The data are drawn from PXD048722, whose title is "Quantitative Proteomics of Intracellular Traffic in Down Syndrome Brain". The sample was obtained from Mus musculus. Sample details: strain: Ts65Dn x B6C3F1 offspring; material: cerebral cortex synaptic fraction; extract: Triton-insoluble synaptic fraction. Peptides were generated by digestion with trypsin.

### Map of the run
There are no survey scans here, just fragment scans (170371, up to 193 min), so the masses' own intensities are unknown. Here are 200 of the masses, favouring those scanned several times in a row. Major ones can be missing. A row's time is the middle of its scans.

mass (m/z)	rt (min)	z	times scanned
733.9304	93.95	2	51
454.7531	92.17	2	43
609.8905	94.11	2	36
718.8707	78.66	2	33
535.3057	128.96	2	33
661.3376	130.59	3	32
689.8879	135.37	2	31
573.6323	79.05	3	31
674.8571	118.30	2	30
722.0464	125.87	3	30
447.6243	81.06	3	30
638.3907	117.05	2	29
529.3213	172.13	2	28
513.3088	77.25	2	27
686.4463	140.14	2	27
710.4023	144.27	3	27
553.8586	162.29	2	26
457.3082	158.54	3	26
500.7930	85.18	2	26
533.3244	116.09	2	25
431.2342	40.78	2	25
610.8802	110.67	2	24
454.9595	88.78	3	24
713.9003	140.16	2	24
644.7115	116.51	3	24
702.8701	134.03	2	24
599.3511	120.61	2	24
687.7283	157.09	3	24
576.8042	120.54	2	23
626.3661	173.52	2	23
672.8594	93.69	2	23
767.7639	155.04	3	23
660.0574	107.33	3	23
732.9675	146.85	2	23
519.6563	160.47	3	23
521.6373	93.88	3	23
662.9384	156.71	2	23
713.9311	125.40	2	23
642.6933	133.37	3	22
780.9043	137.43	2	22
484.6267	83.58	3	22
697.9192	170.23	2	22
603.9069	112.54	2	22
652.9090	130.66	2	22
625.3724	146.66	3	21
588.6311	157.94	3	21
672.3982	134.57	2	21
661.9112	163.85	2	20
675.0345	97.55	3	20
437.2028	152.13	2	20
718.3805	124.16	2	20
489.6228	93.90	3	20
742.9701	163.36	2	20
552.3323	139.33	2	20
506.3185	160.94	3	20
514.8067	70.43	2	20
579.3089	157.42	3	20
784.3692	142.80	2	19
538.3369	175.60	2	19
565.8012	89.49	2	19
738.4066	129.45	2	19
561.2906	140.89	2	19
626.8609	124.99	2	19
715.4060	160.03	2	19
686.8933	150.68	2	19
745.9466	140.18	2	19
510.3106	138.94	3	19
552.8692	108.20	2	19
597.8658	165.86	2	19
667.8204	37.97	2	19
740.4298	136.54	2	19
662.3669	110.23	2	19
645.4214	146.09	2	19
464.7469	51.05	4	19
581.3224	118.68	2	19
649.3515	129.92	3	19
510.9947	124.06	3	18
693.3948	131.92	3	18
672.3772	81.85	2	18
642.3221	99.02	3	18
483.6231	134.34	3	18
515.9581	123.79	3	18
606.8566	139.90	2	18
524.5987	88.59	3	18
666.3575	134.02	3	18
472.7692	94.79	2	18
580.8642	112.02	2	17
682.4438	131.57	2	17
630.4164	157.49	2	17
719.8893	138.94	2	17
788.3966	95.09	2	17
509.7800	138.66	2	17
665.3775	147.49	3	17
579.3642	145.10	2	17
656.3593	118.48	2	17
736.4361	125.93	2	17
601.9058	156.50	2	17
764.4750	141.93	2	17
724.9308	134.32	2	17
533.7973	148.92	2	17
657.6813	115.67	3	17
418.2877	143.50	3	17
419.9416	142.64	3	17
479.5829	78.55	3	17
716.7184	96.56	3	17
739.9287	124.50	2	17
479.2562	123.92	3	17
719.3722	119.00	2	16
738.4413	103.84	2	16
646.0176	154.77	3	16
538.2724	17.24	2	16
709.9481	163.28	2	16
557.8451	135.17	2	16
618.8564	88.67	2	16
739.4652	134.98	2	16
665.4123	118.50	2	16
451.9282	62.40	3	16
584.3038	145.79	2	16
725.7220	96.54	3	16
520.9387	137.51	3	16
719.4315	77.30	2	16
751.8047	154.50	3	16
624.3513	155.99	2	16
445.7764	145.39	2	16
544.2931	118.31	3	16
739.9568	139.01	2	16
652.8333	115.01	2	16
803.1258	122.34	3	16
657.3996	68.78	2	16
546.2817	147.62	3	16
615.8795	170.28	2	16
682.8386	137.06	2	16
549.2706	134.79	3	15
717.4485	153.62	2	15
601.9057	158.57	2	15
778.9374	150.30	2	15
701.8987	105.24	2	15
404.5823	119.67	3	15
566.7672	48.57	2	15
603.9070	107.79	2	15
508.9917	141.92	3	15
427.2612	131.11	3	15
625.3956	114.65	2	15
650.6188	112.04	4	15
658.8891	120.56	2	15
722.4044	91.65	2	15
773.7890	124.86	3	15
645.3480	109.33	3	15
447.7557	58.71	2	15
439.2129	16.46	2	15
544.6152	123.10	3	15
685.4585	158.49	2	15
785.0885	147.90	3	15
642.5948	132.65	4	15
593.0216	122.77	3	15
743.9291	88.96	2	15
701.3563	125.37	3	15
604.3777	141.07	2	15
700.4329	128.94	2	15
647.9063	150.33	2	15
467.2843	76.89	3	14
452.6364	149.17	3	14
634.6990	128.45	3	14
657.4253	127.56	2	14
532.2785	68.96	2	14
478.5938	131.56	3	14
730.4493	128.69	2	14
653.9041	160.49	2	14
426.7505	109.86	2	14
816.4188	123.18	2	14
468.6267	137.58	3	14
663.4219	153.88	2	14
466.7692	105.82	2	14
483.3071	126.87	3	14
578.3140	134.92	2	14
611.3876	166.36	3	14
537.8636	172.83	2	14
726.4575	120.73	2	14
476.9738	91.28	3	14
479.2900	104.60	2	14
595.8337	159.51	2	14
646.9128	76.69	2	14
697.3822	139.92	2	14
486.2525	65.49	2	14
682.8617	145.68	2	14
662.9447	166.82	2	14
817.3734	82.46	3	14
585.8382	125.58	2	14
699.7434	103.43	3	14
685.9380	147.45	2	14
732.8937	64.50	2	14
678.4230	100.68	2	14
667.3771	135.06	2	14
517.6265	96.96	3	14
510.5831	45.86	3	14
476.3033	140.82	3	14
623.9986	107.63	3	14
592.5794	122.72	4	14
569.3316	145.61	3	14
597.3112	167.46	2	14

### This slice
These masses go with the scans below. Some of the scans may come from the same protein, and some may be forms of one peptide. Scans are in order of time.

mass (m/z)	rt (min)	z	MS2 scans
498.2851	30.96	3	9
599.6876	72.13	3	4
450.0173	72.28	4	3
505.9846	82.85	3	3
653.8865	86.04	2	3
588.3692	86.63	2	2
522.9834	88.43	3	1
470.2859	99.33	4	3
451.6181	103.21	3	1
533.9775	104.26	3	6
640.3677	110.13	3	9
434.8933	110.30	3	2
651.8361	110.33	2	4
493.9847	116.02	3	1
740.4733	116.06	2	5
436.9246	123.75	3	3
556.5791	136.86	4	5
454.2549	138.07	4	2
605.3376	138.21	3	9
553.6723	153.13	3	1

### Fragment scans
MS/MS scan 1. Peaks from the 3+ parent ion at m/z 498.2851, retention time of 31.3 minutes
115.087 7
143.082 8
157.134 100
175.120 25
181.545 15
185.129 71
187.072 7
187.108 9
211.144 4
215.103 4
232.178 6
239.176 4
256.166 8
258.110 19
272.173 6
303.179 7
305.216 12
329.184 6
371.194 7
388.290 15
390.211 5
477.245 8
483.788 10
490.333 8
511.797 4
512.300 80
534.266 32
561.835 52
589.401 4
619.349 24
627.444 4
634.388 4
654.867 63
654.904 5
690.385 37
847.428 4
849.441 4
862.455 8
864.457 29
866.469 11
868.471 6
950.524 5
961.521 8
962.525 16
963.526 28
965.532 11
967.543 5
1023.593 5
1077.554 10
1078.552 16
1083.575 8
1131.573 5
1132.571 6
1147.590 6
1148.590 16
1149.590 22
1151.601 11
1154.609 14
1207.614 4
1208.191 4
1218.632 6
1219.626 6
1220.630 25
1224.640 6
Suggested sequence: LAADVGK[TMTpro]GSSQR
Estimated probability: 0.99
Matched peaks:
- 175.120: y1
- 303.179: y2
- 390.211: y3
- 477.245: y4
- 534.266: y5
- 483.788: y6(2+)
- 1023.593: y7
- 512.300: y7(2+)
- 561.835: y8(2+)
- 619.349: y9(2+)
- 654.867: y10(2+)
- 690.385: y11(2+)
- 185.129: b2
- 256.166: b3
- 371.194: b4
- 157.134: a2
- 115.087: int AA-CO
- 143.082: int AA
- 187.072: int AD
- 187.108: int DV-CO
- 215.103: int DV
- 258.110: int AAD
- 490.333: int GK[TMTpro]
- 589.401: int VGK[TMTpro]
- 634.388: int GK[TMTpro]GS
- 305.216: whole tag

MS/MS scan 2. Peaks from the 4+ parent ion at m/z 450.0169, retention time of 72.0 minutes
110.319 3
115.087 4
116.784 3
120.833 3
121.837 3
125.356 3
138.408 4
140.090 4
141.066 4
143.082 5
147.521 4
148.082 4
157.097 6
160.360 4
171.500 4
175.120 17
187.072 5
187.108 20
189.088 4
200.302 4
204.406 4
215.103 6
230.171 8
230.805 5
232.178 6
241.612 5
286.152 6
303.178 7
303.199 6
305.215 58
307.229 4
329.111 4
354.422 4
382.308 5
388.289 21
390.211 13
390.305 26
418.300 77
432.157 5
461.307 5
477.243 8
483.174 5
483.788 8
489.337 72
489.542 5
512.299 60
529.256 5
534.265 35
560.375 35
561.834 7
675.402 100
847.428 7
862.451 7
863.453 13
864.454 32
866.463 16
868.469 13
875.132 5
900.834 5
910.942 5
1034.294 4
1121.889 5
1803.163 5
Relative to scan 1, this peptide measures about 304.21 Da heavier. Recurring here: scan 1's y1, y2, y3, y4, y5, y6(2+), y7(2+) and y8(2+). Moved by the same mass: that scan's b2 to 489.337, b3 to 560.375, b4 to 675.402.
Suggested sequence: [TMTpro]-LAADVGK[TMTpro]GSSQR
Estimated probability: 0.99
Matched peaks:
- 175.120: y1
- 303.178: y2
- 390.211: y3
- 477.243: y4
- 534.265: y5
- 483.788: y6(2+)
- 512.299: y7(2+)
- 561.834: y8(2+)
- 418.300: b1
- 489.337: b2
- 560.375: b3
- 675.402: b4
- 286.152: y2-NH3
- 390.305: a1
- 115.087: int AA-CO
- 143.082: int AA
- 157.097: int VG
- 187.072: int AD
- 187.108: int DV-CO
- 215.103: int DV
- 305.215: whole tag

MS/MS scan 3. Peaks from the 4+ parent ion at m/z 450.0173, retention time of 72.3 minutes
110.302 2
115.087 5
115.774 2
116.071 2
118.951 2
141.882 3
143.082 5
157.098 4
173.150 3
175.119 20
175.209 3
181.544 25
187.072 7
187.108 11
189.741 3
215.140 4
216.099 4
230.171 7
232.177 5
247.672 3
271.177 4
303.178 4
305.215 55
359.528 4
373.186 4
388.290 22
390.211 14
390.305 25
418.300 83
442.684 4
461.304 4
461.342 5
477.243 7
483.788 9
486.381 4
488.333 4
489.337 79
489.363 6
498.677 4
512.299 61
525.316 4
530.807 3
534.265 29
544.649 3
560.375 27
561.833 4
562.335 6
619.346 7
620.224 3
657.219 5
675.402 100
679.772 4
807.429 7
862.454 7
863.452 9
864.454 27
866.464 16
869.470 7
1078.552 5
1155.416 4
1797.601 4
Same precursor as scan 2 and at about the same time. The peaks in common include that scan's y1, y2, y3, y4, y5, y6(2+), y7(2+) and y8(2+).
Suggested sequence: [TMTpro]-LAADVGK[TMTpro]GSSQR
Estimated probability: 0.99
Matched peaks:
- 175.119: y1
- 303.178: y2
- 390.211: y3
- 477.243: y4
- 534.265: y5
- 483.788: y6(2+)
- 512.299: y7(2+)
- 561.833: y8(2+)
- 619.346: y9(2+)
- 418.300: b1
- 489.337: b2
- 560.375: b3
- 675.402: b4
- 373.186: y3-NH3
- 390.305: a1
- 461.342: a2
- 115.087: int AA-CO
- 143.082: int AA
- 157.098: int VG
- 187.072: int AD
- 216.099: int SQ
- 305.215: whole tag

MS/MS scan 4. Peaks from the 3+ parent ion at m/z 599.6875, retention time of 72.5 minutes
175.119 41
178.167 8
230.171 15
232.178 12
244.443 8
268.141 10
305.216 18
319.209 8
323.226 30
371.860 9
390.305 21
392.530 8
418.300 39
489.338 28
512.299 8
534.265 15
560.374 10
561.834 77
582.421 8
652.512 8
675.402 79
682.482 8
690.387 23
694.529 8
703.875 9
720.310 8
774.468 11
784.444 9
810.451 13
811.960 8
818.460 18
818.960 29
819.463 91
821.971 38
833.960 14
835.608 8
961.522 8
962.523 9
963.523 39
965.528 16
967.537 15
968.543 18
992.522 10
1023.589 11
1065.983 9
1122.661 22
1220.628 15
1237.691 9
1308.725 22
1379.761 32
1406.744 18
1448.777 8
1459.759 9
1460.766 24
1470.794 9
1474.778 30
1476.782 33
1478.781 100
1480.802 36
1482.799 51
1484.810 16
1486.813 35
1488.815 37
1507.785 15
The same neutral mass as scan 3, in a different charge state and at about the same time. Shared peaks include that scan's b1, b2, b3, b4, y1, y5, y7(2+) and y8(2+).
Suggested sequence: [TMTpro]-LAADVGK[TMTpro]GSSQR
Estimated probability: 0.99
Matched peaks:
- 175.119: y1
- 534.265: y5
- 1023.589: y7
- 512.299: y7(2+)
- 1122.661: y8
- 561.834: y8(2+)
- 1237.691: y9
- 1308.725: y10
- 1379.761: y11
- 690.387: y11(2+)
- 418.300: b1
- 489.338: b2
- 560.374: b3
- 675.402: b4
- 774.468: b5
- 390.305: a1
- 305.216: whole tag

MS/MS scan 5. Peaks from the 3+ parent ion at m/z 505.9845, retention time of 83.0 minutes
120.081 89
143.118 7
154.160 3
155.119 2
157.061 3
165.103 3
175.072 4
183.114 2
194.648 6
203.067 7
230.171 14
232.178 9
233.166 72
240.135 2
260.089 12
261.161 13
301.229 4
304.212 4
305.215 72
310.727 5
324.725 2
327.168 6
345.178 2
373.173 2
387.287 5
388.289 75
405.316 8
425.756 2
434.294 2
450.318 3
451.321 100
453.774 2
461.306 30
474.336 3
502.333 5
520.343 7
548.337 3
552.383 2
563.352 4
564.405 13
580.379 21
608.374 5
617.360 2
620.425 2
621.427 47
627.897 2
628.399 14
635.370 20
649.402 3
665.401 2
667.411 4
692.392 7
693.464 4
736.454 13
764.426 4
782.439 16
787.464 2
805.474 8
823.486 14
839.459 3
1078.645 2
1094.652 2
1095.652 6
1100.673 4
Suggested sequence: IFK[TMTpro]SDGLK[TMTpro]
Estimated probability: 0.99
Matched peaks:
- 451.321: y1
- 564.405: y2
- 621.427: y3
- 736.454: y4
- 823.486: y5
- 628.399: y6(2+)
- 261.161: b2
- 693.464: b3
- 434.294: y1-NH3
- 805.474: y5-H2O
- 233.166: a2
- 175.072: int SD-CO
- 203.067: int SD
- 260.089: int SDG
- 373.173: int SDGL
- 502.333: int K[TMTpro]S-H2O
- 520.343: int K[TMTpro]S
- 552.383: int FK[TMTpro]-CO
- 580.379: int FK[TMTpro]
- 617.360: int K[TMTpro]SD-H2O
- 635.370: int K[TMTpro]SD
- 649.402: int FK[TMTpro]S-H2O
- 667.411: int FK[TMTpro]S
- 692.392: int K[TMTpro]SDG
- 782.439: int FK[TMTpro]SD
- 120.081: imm F
- 305.215: whole tag

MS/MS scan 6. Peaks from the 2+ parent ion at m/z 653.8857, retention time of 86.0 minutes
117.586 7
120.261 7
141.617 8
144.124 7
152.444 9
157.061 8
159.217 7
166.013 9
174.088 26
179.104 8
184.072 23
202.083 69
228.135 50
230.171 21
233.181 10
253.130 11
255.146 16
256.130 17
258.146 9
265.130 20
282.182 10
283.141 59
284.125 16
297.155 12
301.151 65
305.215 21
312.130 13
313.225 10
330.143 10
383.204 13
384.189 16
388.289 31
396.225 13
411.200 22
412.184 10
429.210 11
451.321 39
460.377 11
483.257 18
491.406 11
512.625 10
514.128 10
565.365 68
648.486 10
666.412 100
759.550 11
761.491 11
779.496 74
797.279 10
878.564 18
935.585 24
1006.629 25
Suggested sequence: NSVAGVLTNK[TMTpro]
Estimated probability: 0.99
Matched peaks:
- 451.321: y1
- 565.365: y2
- 666.412: y3
- 779.496: y4
- 878.564: y5
- 935.585: y6
- 1006.629: y7
- 202.083: b2
- 301.151: b3
- 429.210: b5
- 761.491: y4-H2O
- 184.072: b2-H2O
- 283.141: b3-H2O
- 284.125: b3-NH3
- 411.200: b5-H2O
- 412.184: b5-NH3
- 174.088: a2
- 228.135: int VAG
- 258.146: int SVA
- 305.215: whole tag

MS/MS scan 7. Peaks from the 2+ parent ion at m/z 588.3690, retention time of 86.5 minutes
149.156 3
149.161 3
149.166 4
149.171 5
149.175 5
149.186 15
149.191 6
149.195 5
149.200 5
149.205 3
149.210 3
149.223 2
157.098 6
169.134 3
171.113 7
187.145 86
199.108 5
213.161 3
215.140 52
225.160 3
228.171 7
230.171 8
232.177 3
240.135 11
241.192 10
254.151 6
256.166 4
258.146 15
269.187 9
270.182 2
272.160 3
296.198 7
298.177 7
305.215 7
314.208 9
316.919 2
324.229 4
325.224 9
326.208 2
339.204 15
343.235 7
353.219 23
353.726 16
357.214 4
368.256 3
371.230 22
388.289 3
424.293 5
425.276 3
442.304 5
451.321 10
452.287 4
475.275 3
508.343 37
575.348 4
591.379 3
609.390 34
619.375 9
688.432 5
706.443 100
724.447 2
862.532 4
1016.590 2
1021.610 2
Suggested sequence: TIVGVPTGK[TMTpro]
Estimated probability: 0.99
Matched peaks:
- 451.321: y1
- 508.343: y2
- 609.390: y3
- 706.443: y4
- 353.726: y4(2+)
- 862.532: y6
- 215.140: b2
- 314.208: b3
- 371.230: b4
- 591.379: y3-H2O
- 688.432: y4-H2O
- 296.198: b3-H2O
- 353.219: b4-H2O
- 452.287: b5-H2O
- 187.145: a2
- 343.235: a4
- 157.098: int VG
- 171.113: int PT-CO
- 199.108: int PT
- 213.161: int IV
- 254.151: int GVP
- 256.166: int VGV
- 270.182: int IVG
- 298.177: int VPT
- 305.215: whole tag

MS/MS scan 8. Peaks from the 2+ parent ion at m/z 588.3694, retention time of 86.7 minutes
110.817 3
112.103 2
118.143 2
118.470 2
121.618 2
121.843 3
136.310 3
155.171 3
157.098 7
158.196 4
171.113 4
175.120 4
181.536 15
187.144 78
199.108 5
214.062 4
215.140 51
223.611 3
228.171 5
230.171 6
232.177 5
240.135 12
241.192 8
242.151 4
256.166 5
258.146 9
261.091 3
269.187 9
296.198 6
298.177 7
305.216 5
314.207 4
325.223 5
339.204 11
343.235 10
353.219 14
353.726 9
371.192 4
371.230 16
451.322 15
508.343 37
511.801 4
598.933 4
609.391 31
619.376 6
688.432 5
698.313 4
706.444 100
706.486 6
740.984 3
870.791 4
The same precursor as scan 7 and at about the same time. Recurring here: that scan's b2, b3, b4, y1, y2, y3, y4 and y4(2+).
Suggested sequence: TIVGVPTGK[TMTpro]
Estimated probability: 0.99
Matched peaks:
- 451.322: y1
- 508.343: y2
- 609.391: y3
- 706.444: y4
- 353.726: y4(2+)
- 215.140: b2
- 314.207: b3
- 371.230: b4
- 688.432: y4-H2O
- 296.198: b3-H2O
- 353.219: b4-H2O
- 187.144: a2
- 343.235: a4
- 157.098: int VG
- 171.113: int PT-CO
- 199.108: int PT
- 256.166: int VGV
- 298.177: int VPT
- 305.216: whole tag

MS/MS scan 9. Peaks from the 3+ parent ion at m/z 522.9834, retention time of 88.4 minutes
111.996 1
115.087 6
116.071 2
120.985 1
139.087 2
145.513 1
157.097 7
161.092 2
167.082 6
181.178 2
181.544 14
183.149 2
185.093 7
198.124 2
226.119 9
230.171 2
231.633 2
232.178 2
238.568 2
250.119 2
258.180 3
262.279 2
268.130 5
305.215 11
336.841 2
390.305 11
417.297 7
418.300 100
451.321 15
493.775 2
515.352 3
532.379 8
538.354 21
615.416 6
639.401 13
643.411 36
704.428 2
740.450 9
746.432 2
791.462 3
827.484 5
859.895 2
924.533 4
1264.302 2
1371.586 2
Suggested sequence: [TMTpro]-LPQPSTTSK[TMTpro]
Estimated probability: 0.99
Matched peaks:
- 451.321: y1
- 538.354: y2
- 639.401: y3
- 924.533: y6
- 418.300: b1
- 515.352: b2
- 643.411: b3
- 390.305: a1
- 615.416: a3
- 157.097: int PS-CO
- 167.082: int PS-H2O
- 185.093: int PS
- 198.124: int PQ-CO
- 226.119: int PQ
- 305.215: whole tag

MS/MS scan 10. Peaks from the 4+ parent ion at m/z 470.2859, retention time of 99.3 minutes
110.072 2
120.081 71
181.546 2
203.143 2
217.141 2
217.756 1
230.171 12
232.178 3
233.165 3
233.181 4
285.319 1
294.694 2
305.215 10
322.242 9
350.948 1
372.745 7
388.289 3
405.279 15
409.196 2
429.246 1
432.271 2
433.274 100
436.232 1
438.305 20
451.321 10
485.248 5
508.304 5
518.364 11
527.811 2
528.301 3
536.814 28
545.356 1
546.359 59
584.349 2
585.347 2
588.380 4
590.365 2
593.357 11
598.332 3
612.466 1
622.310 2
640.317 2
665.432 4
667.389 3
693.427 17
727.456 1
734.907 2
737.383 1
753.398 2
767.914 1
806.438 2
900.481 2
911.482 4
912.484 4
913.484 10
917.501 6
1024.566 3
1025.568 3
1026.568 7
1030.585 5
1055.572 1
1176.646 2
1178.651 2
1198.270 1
Suggested sequence: [TMTpro]-QIFLGGVDRHK[TMTpro]
Estimated probability: 0.99
Matched peaks:
- 451.321: y1
- 588.380: y2
- 294.694: y2(2+)
- 372.745: y3(2+)
- 508.304: y6(2+)
- 536.814: y7(2+)
- 593.357: y8(2+)
- 433.274: b1
- 546.359: b2
- 693.427: b3
- 727.456: y3-NH3
- 527.811: y7-H2O(2+)
- 528.301: y7-NH3(2+)
- 584.349: y8-H2O(2+)
- 405.279: a1
- 518.364: a2
- 665.432: a3
- 409.196: int DRH
- 110.072: imm H
- 120.081: imm F
- 305.215: whole tag

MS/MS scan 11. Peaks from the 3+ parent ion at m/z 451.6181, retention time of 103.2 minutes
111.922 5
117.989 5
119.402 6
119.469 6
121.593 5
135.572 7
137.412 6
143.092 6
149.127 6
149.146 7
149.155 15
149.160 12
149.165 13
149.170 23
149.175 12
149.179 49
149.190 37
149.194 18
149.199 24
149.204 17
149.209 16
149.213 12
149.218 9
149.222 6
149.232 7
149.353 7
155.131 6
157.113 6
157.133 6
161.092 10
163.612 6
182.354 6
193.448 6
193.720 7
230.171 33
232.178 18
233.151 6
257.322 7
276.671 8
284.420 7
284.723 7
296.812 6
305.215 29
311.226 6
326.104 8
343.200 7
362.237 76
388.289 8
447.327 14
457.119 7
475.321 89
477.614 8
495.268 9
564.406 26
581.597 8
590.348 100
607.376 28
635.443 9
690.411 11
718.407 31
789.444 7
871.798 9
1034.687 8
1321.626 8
Suggested sequence: [TMTpro]-GLDQALK[TMTpro]
Estimated probability: 0.90
Matched peaks:
- 564.406: y2
- 635.443: y3
- 362.237: b1
- 475.321: b2
- 590.348: b3
- 718.407: b4
- 789.444: b5
- 447.327: a2
- 690.411: a4
- 305.215: whole tag

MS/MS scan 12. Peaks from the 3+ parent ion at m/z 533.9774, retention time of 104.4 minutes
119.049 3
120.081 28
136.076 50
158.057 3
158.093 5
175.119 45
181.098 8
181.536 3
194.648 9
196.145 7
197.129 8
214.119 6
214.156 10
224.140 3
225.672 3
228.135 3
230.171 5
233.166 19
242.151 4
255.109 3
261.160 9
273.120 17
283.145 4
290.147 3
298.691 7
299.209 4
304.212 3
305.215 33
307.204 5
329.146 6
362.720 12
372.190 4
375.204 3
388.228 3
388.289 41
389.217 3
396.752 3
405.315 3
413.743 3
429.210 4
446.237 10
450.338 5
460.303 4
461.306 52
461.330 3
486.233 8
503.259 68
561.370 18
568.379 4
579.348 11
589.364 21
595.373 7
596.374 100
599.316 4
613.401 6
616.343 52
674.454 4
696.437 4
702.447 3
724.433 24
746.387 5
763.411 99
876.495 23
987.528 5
Suggested sequence: YK[TMTpro]QIFLGGVDR
Estimated probability: 0.99
Matched peaks:
- 175.119: y1
- 290.147: y2
- 389.217: y3
- 446.237: y4
- 503.259: y5
- 616.343: y6
- 763.411: y7
- 876.495: y8
- 596.374: b2
- 298.691: b2(2+)
- 724.433: b3
- 362.720: b3(2+)
- 158.093: y1-NH3
- 273.120: y2-NH3
- 372.190: y3-NH3
- 429.210: y4-NH3
- 486.233: y5-NH3
- 599.316: y6-NH3
- 746.387: y7-NH3
- 987.528: y9-NH3
- 579.348: b2-NH3
- 568.379: a2
- 696.437: a3
- 214.119: int GGV
- 214.156: int QI-CO
- 228.135: int LGG
- 233.166: int IF-CO
- 242.151: int QI
- 261.160: int IF
- 329.146: int GGVD
- 375.204: int FLGG
- 561.370: int K[TMTpro]Q
- 674.454: int K[TMTpro]QI
- 120.081: imm F
- 136.076: imm Y
- 305.215: whole tag

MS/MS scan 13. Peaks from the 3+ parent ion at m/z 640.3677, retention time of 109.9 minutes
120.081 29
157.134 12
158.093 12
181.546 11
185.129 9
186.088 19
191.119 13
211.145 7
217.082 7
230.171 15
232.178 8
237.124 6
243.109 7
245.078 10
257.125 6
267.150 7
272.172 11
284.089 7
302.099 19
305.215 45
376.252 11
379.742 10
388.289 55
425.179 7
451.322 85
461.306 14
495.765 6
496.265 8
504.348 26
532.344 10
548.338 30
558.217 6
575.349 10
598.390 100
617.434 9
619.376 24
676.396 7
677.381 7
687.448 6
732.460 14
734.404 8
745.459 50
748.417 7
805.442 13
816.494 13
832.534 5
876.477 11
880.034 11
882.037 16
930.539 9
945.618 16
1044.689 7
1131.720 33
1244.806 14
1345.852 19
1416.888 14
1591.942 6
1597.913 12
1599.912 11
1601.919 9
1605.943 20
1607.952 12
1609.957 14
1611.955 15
Suggested sequence: IAK[TMTpro]DEGANAFFK[TMTpro]
Estimated probability: 0.99
Matched peaks:
- 451.322: y1
- 598.390: y2
- 745.459: y3
- 816.494: y4
- 930.539: y5
- 185.129: b2
- 617.434: b3
- 732.460: b4
- 157.134: a2
- 243.109: int GAN
- 257.125: int ANA
- 284.089: int DEG-H2O
- 302.099: int DEG
- 619.376: int AK[TMTpro]D
- 677.381: int K[TMTpro]DE
- 734.404: int K[TMTpro]DEG
- 748.417: int AK[TMTpro]DE
- 120.081: imm F
- 305.215: whole tag

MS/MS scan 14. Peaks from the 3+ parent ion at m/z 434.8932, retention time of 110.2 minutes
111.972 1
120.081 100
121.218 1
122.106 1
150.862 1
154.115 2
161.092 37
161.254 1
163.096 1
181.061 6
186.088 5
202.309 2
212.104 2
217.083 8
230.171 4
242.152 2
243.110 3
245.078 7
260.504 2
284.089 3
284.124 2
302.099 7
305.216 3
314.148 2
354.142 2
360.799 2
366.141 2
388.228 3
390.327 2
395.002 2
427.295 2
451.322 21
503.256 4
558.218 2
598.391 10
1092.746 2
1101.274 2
Suggested sequence: DEGANAFFK[TMTpro]
Estimated probability: 0.99
Matched peaks:
- 451.322: y1
- 598.391: y2
- 245.078: b2
- 302.099: b3
- 558.218: b6
- 284.089: b3-H2O
- 217.083: a2
- 186.088: int AN
- 243.110: int GAN
- 314.148: int GANA
- 120.081: imm F
- 305.216: whole tag

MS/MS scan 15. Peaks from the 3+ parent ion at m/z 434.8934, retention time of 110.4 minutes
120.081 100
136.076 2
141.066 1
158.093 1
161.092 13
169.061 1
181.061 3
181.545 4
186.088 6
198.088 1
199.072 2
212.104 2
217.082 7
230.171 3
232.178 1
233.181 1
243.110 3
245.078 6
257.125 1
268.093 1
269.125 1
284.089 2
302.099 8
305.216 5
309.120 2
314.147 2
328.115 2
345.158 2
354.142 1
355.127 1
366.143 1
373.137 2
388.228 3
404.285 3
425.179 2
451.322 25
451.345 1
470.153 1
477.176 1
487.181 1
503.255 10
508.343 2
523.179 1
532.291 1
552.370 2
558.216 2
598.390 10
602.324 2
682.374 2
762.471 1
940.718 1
The same precursor as scan 14 and at about the same time. Recurring here: that scan's b2, b3, b6, y1 and y2.
Suggested sequence: DEGANAFFK[TMTpro]
Estimated probability: 0.99
Matched peaks:
- 451.322: y1
- 598.390: y2
- 245.078: b2
- 302.099: b3
- 373.137: b4
- 487.181: b5
- 558.216: b6
- 284.089: b3-H2O
- 355.127: b4-H2O
- 470.153: b5-NH3
- 217.082: a2
- 158.093: int AN-CO
- 186.088: int AN
- 243.110: int GAN
- 257.125: int ANA
- 314.147: int GANA
- 120.081: imm F
- 305.216: whole tag

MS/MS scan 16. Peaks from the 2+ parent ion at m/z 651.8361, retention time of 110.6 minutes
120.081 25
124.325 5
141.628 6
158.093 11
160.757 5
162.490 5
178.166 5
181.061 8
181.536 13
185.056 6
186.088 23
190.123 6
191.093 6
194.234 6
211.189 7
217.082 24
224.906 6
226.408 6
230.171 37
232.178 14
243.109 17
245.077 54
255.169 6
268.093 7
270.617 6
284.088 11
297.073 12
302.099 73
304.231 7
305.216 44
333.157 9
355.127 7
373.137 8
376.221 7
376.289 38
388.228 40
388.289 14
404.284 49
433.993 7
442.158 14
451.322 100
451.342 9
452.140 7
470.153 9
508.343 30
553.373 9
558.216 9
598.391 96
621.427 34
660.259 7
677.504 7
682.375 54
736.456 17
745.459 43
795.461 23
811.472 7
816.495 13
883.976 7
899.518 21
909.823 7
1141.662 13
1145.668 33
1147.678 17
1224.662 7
The same neutral mass as scan 14, in a different charge state and at about the same time. Recurring here: scan 14's b2, b3, b6, y1 and y2.
Suggested sequence: DEGANAFFK[TMTpro]
Estimated probability: 0.99
Matched peaks:
- 451.322: y1
- 598.391: y2
- 745.459: y3
- 816.495: y4
- 245.077: b2
- 302.099: b3
- 373.137: b4
- 558.216: b6
- 284.088: b3-H2O
- 355.127: b4-H2O
- 470.153: b5-NH3
- 217.082: a2
- 243.109: int GAN
- 333.157: int NAF
- 120.081: imm F
- 305.216: whole tag

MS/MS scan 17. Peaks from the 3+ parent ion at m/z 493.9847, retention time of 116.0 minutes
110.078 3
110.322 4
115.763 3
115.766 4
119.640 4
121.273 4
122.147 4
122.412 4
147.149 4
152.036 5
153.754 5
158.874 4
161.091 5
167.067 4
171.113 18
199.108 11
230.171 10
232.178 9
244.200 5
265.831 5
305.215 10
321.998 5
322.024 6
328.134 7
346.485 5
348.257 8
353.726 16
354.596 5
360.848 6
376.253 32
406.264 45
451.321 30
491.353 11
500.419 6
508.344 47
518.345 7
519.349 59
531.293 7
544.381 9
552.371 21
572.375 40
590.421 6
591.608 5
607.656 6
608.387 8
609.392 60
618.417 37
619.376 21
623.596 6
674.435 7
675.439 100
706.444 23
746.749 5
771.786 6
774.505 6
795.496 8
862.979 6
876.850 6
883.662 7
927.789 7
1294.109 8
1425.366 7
Against scan 8, the neutral mass is about 304.21 Da heavier. The peaks in common include scan 8's y1, y2, y3, y4 and y4(2+). Moved by the same mass: that scan's b2 to 519.349, b3 to 618.417, b4 to 675.439.
Suggested sequence: [TMTpro]-TIVGVPTGK[TMTpro]
Estimated probability: 0.99
Matched peaks:
- 451.321: y1
- 508.344: y2
- 609.392: y3
- 706.444: y4
- 353.726: y4(2+)
- 406.264: b1
- 519.349: b2
- 618.417: b3
- 675.439: b4
- 774.505: b5
- 491.353: a2
- 590.421: a3
- 171.113: int PT-CO
- 199.108: int PT
- 305.215: whole tag

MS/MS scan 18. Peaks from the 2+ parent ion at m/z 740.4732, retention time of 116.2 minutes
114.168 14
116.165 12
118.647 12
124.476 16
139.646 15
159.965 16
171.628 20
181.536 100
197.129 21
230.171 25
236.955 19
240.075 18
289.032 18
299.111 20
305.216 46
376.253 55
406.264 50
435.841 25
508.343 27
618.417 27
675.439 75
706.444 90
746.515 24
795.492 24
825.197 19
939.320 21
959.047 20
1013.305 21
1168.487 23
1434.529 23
Same neutral mass as scan 17, at another charge and at about the same time. Recurring here: that scan's b1, b3, b4, y2 and y4.
Suggested sequence: [TMTpro]-TIVGVPTGK[TMTpro]
Estimated probability: 0.99
Matched peaks:
- 508.343: y2
- 706.444: y4
- 406.264: b1
- 618.417: b3
- 675.439: b4
- 305.216: whole tag

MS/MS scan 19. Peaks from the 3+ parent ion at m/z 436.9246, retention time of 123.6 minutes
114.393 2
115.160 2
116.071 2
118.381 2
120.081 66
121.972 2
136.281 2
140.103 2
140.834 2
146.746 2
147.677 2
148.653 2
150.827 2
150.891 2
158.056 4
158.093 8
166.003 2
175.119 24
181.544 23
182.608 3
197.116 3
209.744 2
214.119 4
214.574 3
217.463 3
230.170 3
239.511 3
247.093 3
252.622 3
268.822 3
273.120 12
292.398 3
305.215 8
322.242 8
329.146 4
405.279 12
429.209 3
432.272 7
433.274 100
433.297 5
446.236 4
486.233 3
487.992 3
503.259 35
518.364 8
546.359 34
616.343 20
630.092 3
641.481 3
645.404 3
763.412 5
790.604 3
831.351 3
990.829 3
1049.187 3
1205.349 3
Against scan 12, the neutral mass is about 291.16 Da lighter. Recurring here: scan 12's y1, y4, y5, y6 and y7. Shifted by that mass: scan 12's b3 to 433.274 (b1 here).
Suggested sequence: [TMTpro]-QIFLGGVDR
Estimated probability: 0.99
Matched peaks:
- 175.119: y1
- 446.236: y4
- 503.259: y5
- 616.343: y6
- 763.412: y7
- 433.274: b1
- 546.359: b2
- 158.093: y1-NH3
- 273.120: y2-NH3
- 429.209: y4-NH3
- 486.233: y5-NH3
- 405.279: a1
- 518.364: a2
- 214.119: int GGV
- 329.146: int GGVD
- 120.081: imm F
- 305.215: whole tag

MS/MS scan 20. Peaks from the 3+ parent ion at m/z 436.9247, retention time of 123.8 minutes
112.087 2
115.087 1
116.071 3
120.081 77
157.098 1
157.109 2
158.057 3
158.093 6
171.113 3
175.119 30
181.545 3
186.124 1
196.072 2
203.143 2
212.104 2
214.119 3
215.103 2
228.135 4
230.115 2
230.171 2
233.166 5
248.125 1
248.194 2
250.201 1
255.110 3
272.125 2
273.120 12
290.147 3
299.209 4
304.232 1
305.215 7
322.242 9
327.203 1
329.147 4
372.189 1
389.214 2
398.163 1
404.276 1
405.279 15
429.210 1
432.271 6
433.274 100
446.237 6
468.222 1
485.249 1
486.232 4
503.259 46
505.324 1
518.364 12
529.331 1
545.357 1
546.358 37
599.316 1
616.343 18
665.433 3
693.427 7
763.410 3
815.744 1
Same precursor as scan 19 and at about the same time. Recurring here: that scan's b1, b2, y1, y4, y5, y6 and y7.
Suggested sequence: [TMTpro]-QIFLGGVDR
Estimated probability: 0.99
Matched peaks:
- 175.119: y1
- 290.147: y2
- 389.214: y3
- 446.237: y4
- 503.259: y5
- 616.343: y6
- 763.410: y7
- 433.274: b1
- 546.358: b2
- 693.427: b3
- 157.109: y1-H2O
- 158.093: y1-NH3
- 273.120: y2-NH3
- 372.189: y3-NH3
- 429.210: y4-NH3
- 485.249: y5-H2O
- 486.232: y5-NH3
- 599.316: y6-NH3
- 529.331: b2-NH3
- 405.279: a1
- 518.364: a2
- 665.433: a3
- 157.098: int GV
- 171.113: int LG
- 214.119: int GGV
- 215.103: int VD
- 228.135: int LGG
- 272.125: int GVD
- 327.203: int LGGV
- 329.147: int GGVD
- 112.087: imm R-NH3
- 120.081: imm F
- 305.215: whole tag

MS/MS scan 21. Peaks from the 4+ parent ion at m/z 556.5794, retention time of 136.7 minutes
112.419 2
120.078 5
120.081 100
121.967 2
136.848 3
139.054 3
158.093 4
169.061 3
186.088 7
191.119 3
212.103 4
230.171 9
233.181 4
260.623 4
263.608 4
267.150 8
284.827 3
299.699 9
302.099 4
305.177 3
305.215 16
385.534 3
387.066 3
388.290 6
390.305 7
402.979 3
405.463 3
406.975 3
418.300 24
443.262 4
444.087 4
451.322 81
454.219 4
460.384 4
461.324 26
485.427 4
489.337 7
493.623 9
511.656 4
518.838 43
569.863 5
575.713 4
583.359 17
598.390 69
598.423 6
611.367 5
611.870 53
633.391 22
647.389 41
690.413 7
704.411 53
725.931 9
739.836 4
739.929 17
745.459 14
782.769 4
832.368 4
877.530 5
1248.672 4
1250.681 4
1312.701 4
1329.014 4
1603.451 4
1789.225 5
Relative to scan 13, this peptide measures about 304.21 Da heavier. Shared peaks include that scan's y1, y2 and y3. Moved by the same mass: that scan's b2 to 489.337.
Suggested sequence: [TMTpro]-IAK[TMTpro]DEGANAFFK[TMTpro]
Estimated probability: 0.99
Matched peaks:
- 451.322: y1
- 598.390: y2
- 299.699: y2(2+)
- 745.459: y3
- 418.300: b1
- 489.337: b2
- 461.324: b3(2+)
- 518.838: b4(2+)
- 583.359: b5(2+)
- 611.870: b6(2+)
- 647.389: b7(2+)
- 704.411: b8(2+)
- 739.929: b9(2+)
- 390.305: a1
- 158.093: int AN-CO
- 186.088: int AN
- 302.099: int DEG
- 120.081: imm F
- 305.215: whole tag

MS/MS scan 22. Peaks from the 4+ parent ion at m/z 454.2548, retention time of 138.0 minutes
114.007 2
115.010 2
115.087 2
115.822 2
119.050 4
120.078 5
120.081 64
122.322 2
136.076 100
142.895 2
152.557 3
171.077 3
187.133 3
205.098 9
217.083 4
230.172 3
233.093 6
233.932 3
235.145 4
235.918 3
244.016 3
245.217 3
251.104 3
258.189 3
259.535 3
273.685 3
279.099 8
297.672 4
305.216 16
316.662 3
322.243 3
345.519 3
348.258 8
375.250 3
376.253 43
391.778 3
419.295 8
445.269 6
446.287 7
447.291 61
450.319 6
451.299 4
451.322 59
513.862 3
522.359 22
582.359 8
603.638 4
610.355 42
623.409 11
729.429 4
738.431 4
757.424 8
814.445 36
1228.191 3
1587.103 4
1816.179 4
Suggested sequence: [TMTpro]-AAYFGVYDTAK[TMTpro]
Estimated probability: 0.99
Matched peaks:
- 451.322: y1
- 522.359: y2
- 623.409: y3
- 738.431: y4
- 376.253: b1
- 447.291: b2
- 610.355: b3
- 757.424: b4
- 814.445: b5
- 348.258: a1
- 419.295: a2
- 582.359: a3
- 729.429: a4
- 205.098: int FG
- 217.083: int DT
- 251.104: int YD-CO
- 279.099: int YD
- 120.081: imm F
- 136.076: imm Y
- 305.216: whole tag

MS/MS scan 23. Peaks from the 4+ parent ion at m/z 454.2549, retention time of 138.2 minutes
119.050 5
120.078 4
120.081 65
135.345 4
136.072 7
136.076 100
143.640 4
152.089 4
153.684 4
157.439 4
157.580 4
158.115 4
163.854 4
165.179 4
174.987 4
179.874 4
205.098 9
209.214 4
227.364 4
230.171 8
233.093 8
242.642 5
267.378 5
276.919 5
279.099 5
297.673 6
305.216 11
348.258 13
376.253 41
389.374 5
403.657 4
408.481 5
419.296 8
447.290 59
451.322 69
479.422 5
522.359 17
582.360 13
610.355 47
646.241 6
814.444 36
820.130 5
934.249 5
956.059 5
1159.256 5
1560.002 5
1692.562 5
Same precursor as scan 22 and at about the same time. Recurring here: that scan's b1, b2, b3, b5, y1 and y2.
Suggested sequence: [TMTpro]-AAYFGVYDTAK[TMTpro]
Estimated probability: 0.99
Matched peaks:
- 451.322: y1
- 522.359: y2
- 376.253: b1
- 447.290: b2
- 610.355: b3
- 814.444: b5
- 348.258: a1
- 419.296: a2
- 582.360: a3
- 205.098: int FG
- 279.099: int YD
- 120.081: imm F
- 136.076: imm Y
- 305.216: whole tag

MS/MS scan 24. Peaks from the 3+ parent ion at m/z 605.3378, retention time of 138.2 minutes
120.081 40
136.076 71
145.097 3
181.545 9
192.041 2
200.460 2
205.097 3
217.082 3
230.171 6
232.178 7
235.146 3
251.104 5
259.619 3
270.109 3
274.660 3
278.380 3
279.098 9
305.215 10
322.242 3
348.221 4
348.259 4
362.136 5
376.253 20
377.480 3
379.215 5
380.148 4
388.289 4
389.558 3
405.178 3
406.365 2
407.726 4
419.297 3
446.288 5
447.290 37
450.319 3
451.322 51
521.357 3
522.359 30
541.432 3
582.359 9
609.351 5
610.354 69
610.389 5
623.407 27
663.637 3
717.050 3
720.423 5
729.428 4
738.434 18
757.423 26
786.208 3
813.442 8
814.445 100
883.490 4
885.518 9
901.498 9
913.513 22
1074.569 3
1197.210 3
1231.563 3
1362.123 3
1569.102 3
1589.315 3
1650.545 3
Same neutral mass as scan 23, at another charge and at about the same time. The peaks in common include that scan's b1, b2, b3, b5, y1 and y2.
Suggested sequence: [TMTpro]-AAYFGVYDTAK[TMTpro]
Estimated probability: 0.99
Matched peaks:
- 451.322: y1
- 522.359: y2
- 623.407: y3
- 738.434: y4
- 901.498: y5
- 376.253: b1
- 447.290: b2
- 610.354: b3
- 757.423: b4
- 814.445: b5
- 913.513: b6
- 720.423: y4-H2O
- 883.490: y5-H2O
- 348.259: a1
- 419.297: a2
- 582.359: a3
- 729.428: a4
- 885.518: a6
- 205.097: int FG
- 217.082: int DT
- 251.104: int YD-CO
- 279.098: int YD
- 362.136: int YDT-H2O
- 380.148: int YDT
- 120.081: imm F
- 136.076: imm Y
- 305.215: whole tag

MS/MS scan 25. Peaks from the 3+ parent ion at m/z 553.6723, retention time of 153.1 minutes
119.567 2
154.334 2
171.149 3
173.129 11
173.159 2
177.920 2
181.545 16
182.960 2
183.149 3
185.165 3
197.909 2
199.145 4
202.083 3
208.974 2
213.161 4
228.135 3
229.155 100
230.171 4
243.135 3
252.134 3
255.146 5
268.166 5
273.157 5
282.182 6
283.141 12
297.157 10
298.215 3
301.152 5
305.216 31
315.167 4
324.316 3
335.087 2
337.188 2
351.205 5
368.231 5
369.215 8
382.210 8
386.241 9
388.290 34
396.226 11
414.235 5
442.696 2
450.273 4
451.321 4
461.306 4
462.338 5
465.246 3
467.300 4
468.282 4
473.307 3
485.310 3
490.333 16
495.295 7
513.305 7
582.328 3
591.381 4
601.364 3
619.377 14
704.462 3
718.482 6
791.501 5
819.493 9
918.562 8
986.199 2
Suggested sequence: LGGSVVVSLEGK[TMTpro]PL
Estimated probability: 0.85
Matched peaks:
- 229.155: y2
- 718.482: y4
- 228.135: b3
- 315.167: b4
- 414.235: b5
- 513.305: b6
- 297.157: b4-H2O
- 396.226: b5-H2O
- 495.295: b6-H2O
- 386.241: a5
- 485.310: a6
- 202.083: int GGS
- 298.215: int VVV
- 301.152: int GGSV
- 601.364: int EGK[TMTpro]-H2O
- 619.377: int EGK[TMTpro]
- 305.216: whole tag

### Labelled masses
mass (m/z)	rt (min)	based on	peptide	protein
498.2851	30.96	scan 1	LAADVGK[TMTpro]GSSQR	Slc25a4
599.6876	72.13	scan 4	[TMTpro]-LAADVGK[TMTpro]GSSQR	Slc25a4
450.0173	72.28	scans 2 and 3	[TMTpro]-LAADVGK[TMTpro]GSSQR	Slc25a4
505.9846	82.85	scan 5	IFK[TMTpro]SDGLK[TMTpro]	Slc25a4
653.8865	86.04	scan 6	NSVAGVLTNK[TMTpro]	Zc2hc1a
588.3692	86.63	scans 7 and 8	TIVGVPTGK[TMTpro]	Zc2hc1a
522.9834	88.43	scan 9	[TMTpro]-LPQPSTTSK[TMTpro]	Zc2hc1a
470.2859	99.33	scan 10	[TMTpro]-QIFLGGVDRHK[TMTpro]	Slc25a4
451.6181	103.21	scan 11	[TMTpro]-GLDQALK[TMTpro]	Zc2hc1a
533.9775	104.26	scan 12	YK[TMTpro]QIFLGGVDR	Slc25a4
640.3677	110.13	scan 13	IAK[TMTpro]DEGANAFFK[TMTpro]	Slc25a4
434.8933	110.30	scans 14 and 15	DEGANAFFK[TMTpro]	Slc25a4
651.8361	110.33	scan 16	DEGANAFFK[TMTpro]	Slc25a4
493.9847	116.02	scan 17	[TMTpro]-TIVGVPTGK[TMTpro]	Zc2hc1a
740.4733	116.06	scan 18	[TMTpro]-TIVGVPTGK[TMTpro]	Zc2hc1a
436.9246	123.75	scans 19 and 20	[TMTpro]-QIFLGGVDR	Slc25a4
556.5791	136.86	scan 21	[TMTpro]-IAK[TMTpro]DEGANAFFK[TMTpro]	Slc25a4
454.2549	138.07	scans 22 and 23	[TMTpro]-AAYFGVYDTAK[TMTpro]	Slc25a4
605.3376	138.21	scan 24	[TMTpro]-AAYFGVYDTAK[TMTpro]	Slc25a4
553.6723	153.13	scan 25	LGGSVVVSLEGK[TMTpro]PL	Cfl2

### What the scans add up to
- Scans 1, 2, 3, 4, 5, 10, 12, 13, 14, 15, 16, 19, 20, 21, 22, 23 and 24: 8 peptides of ADP/ATP translocase 1 (Slc25a4, P48962). These scans cover residues 95-107, 141-152, 164-171, 189-199 and 261-272 of its 298 residues.
- Scans 6, 7, 8, 9, 11, 17 and 18: 4 peptides of Zinc finger C2HC domain-containing protein 1A (Zc2hc1a, Q8BJH1). These scans cover residues 96-102, 189-206 and 250-259 of its 324 residues.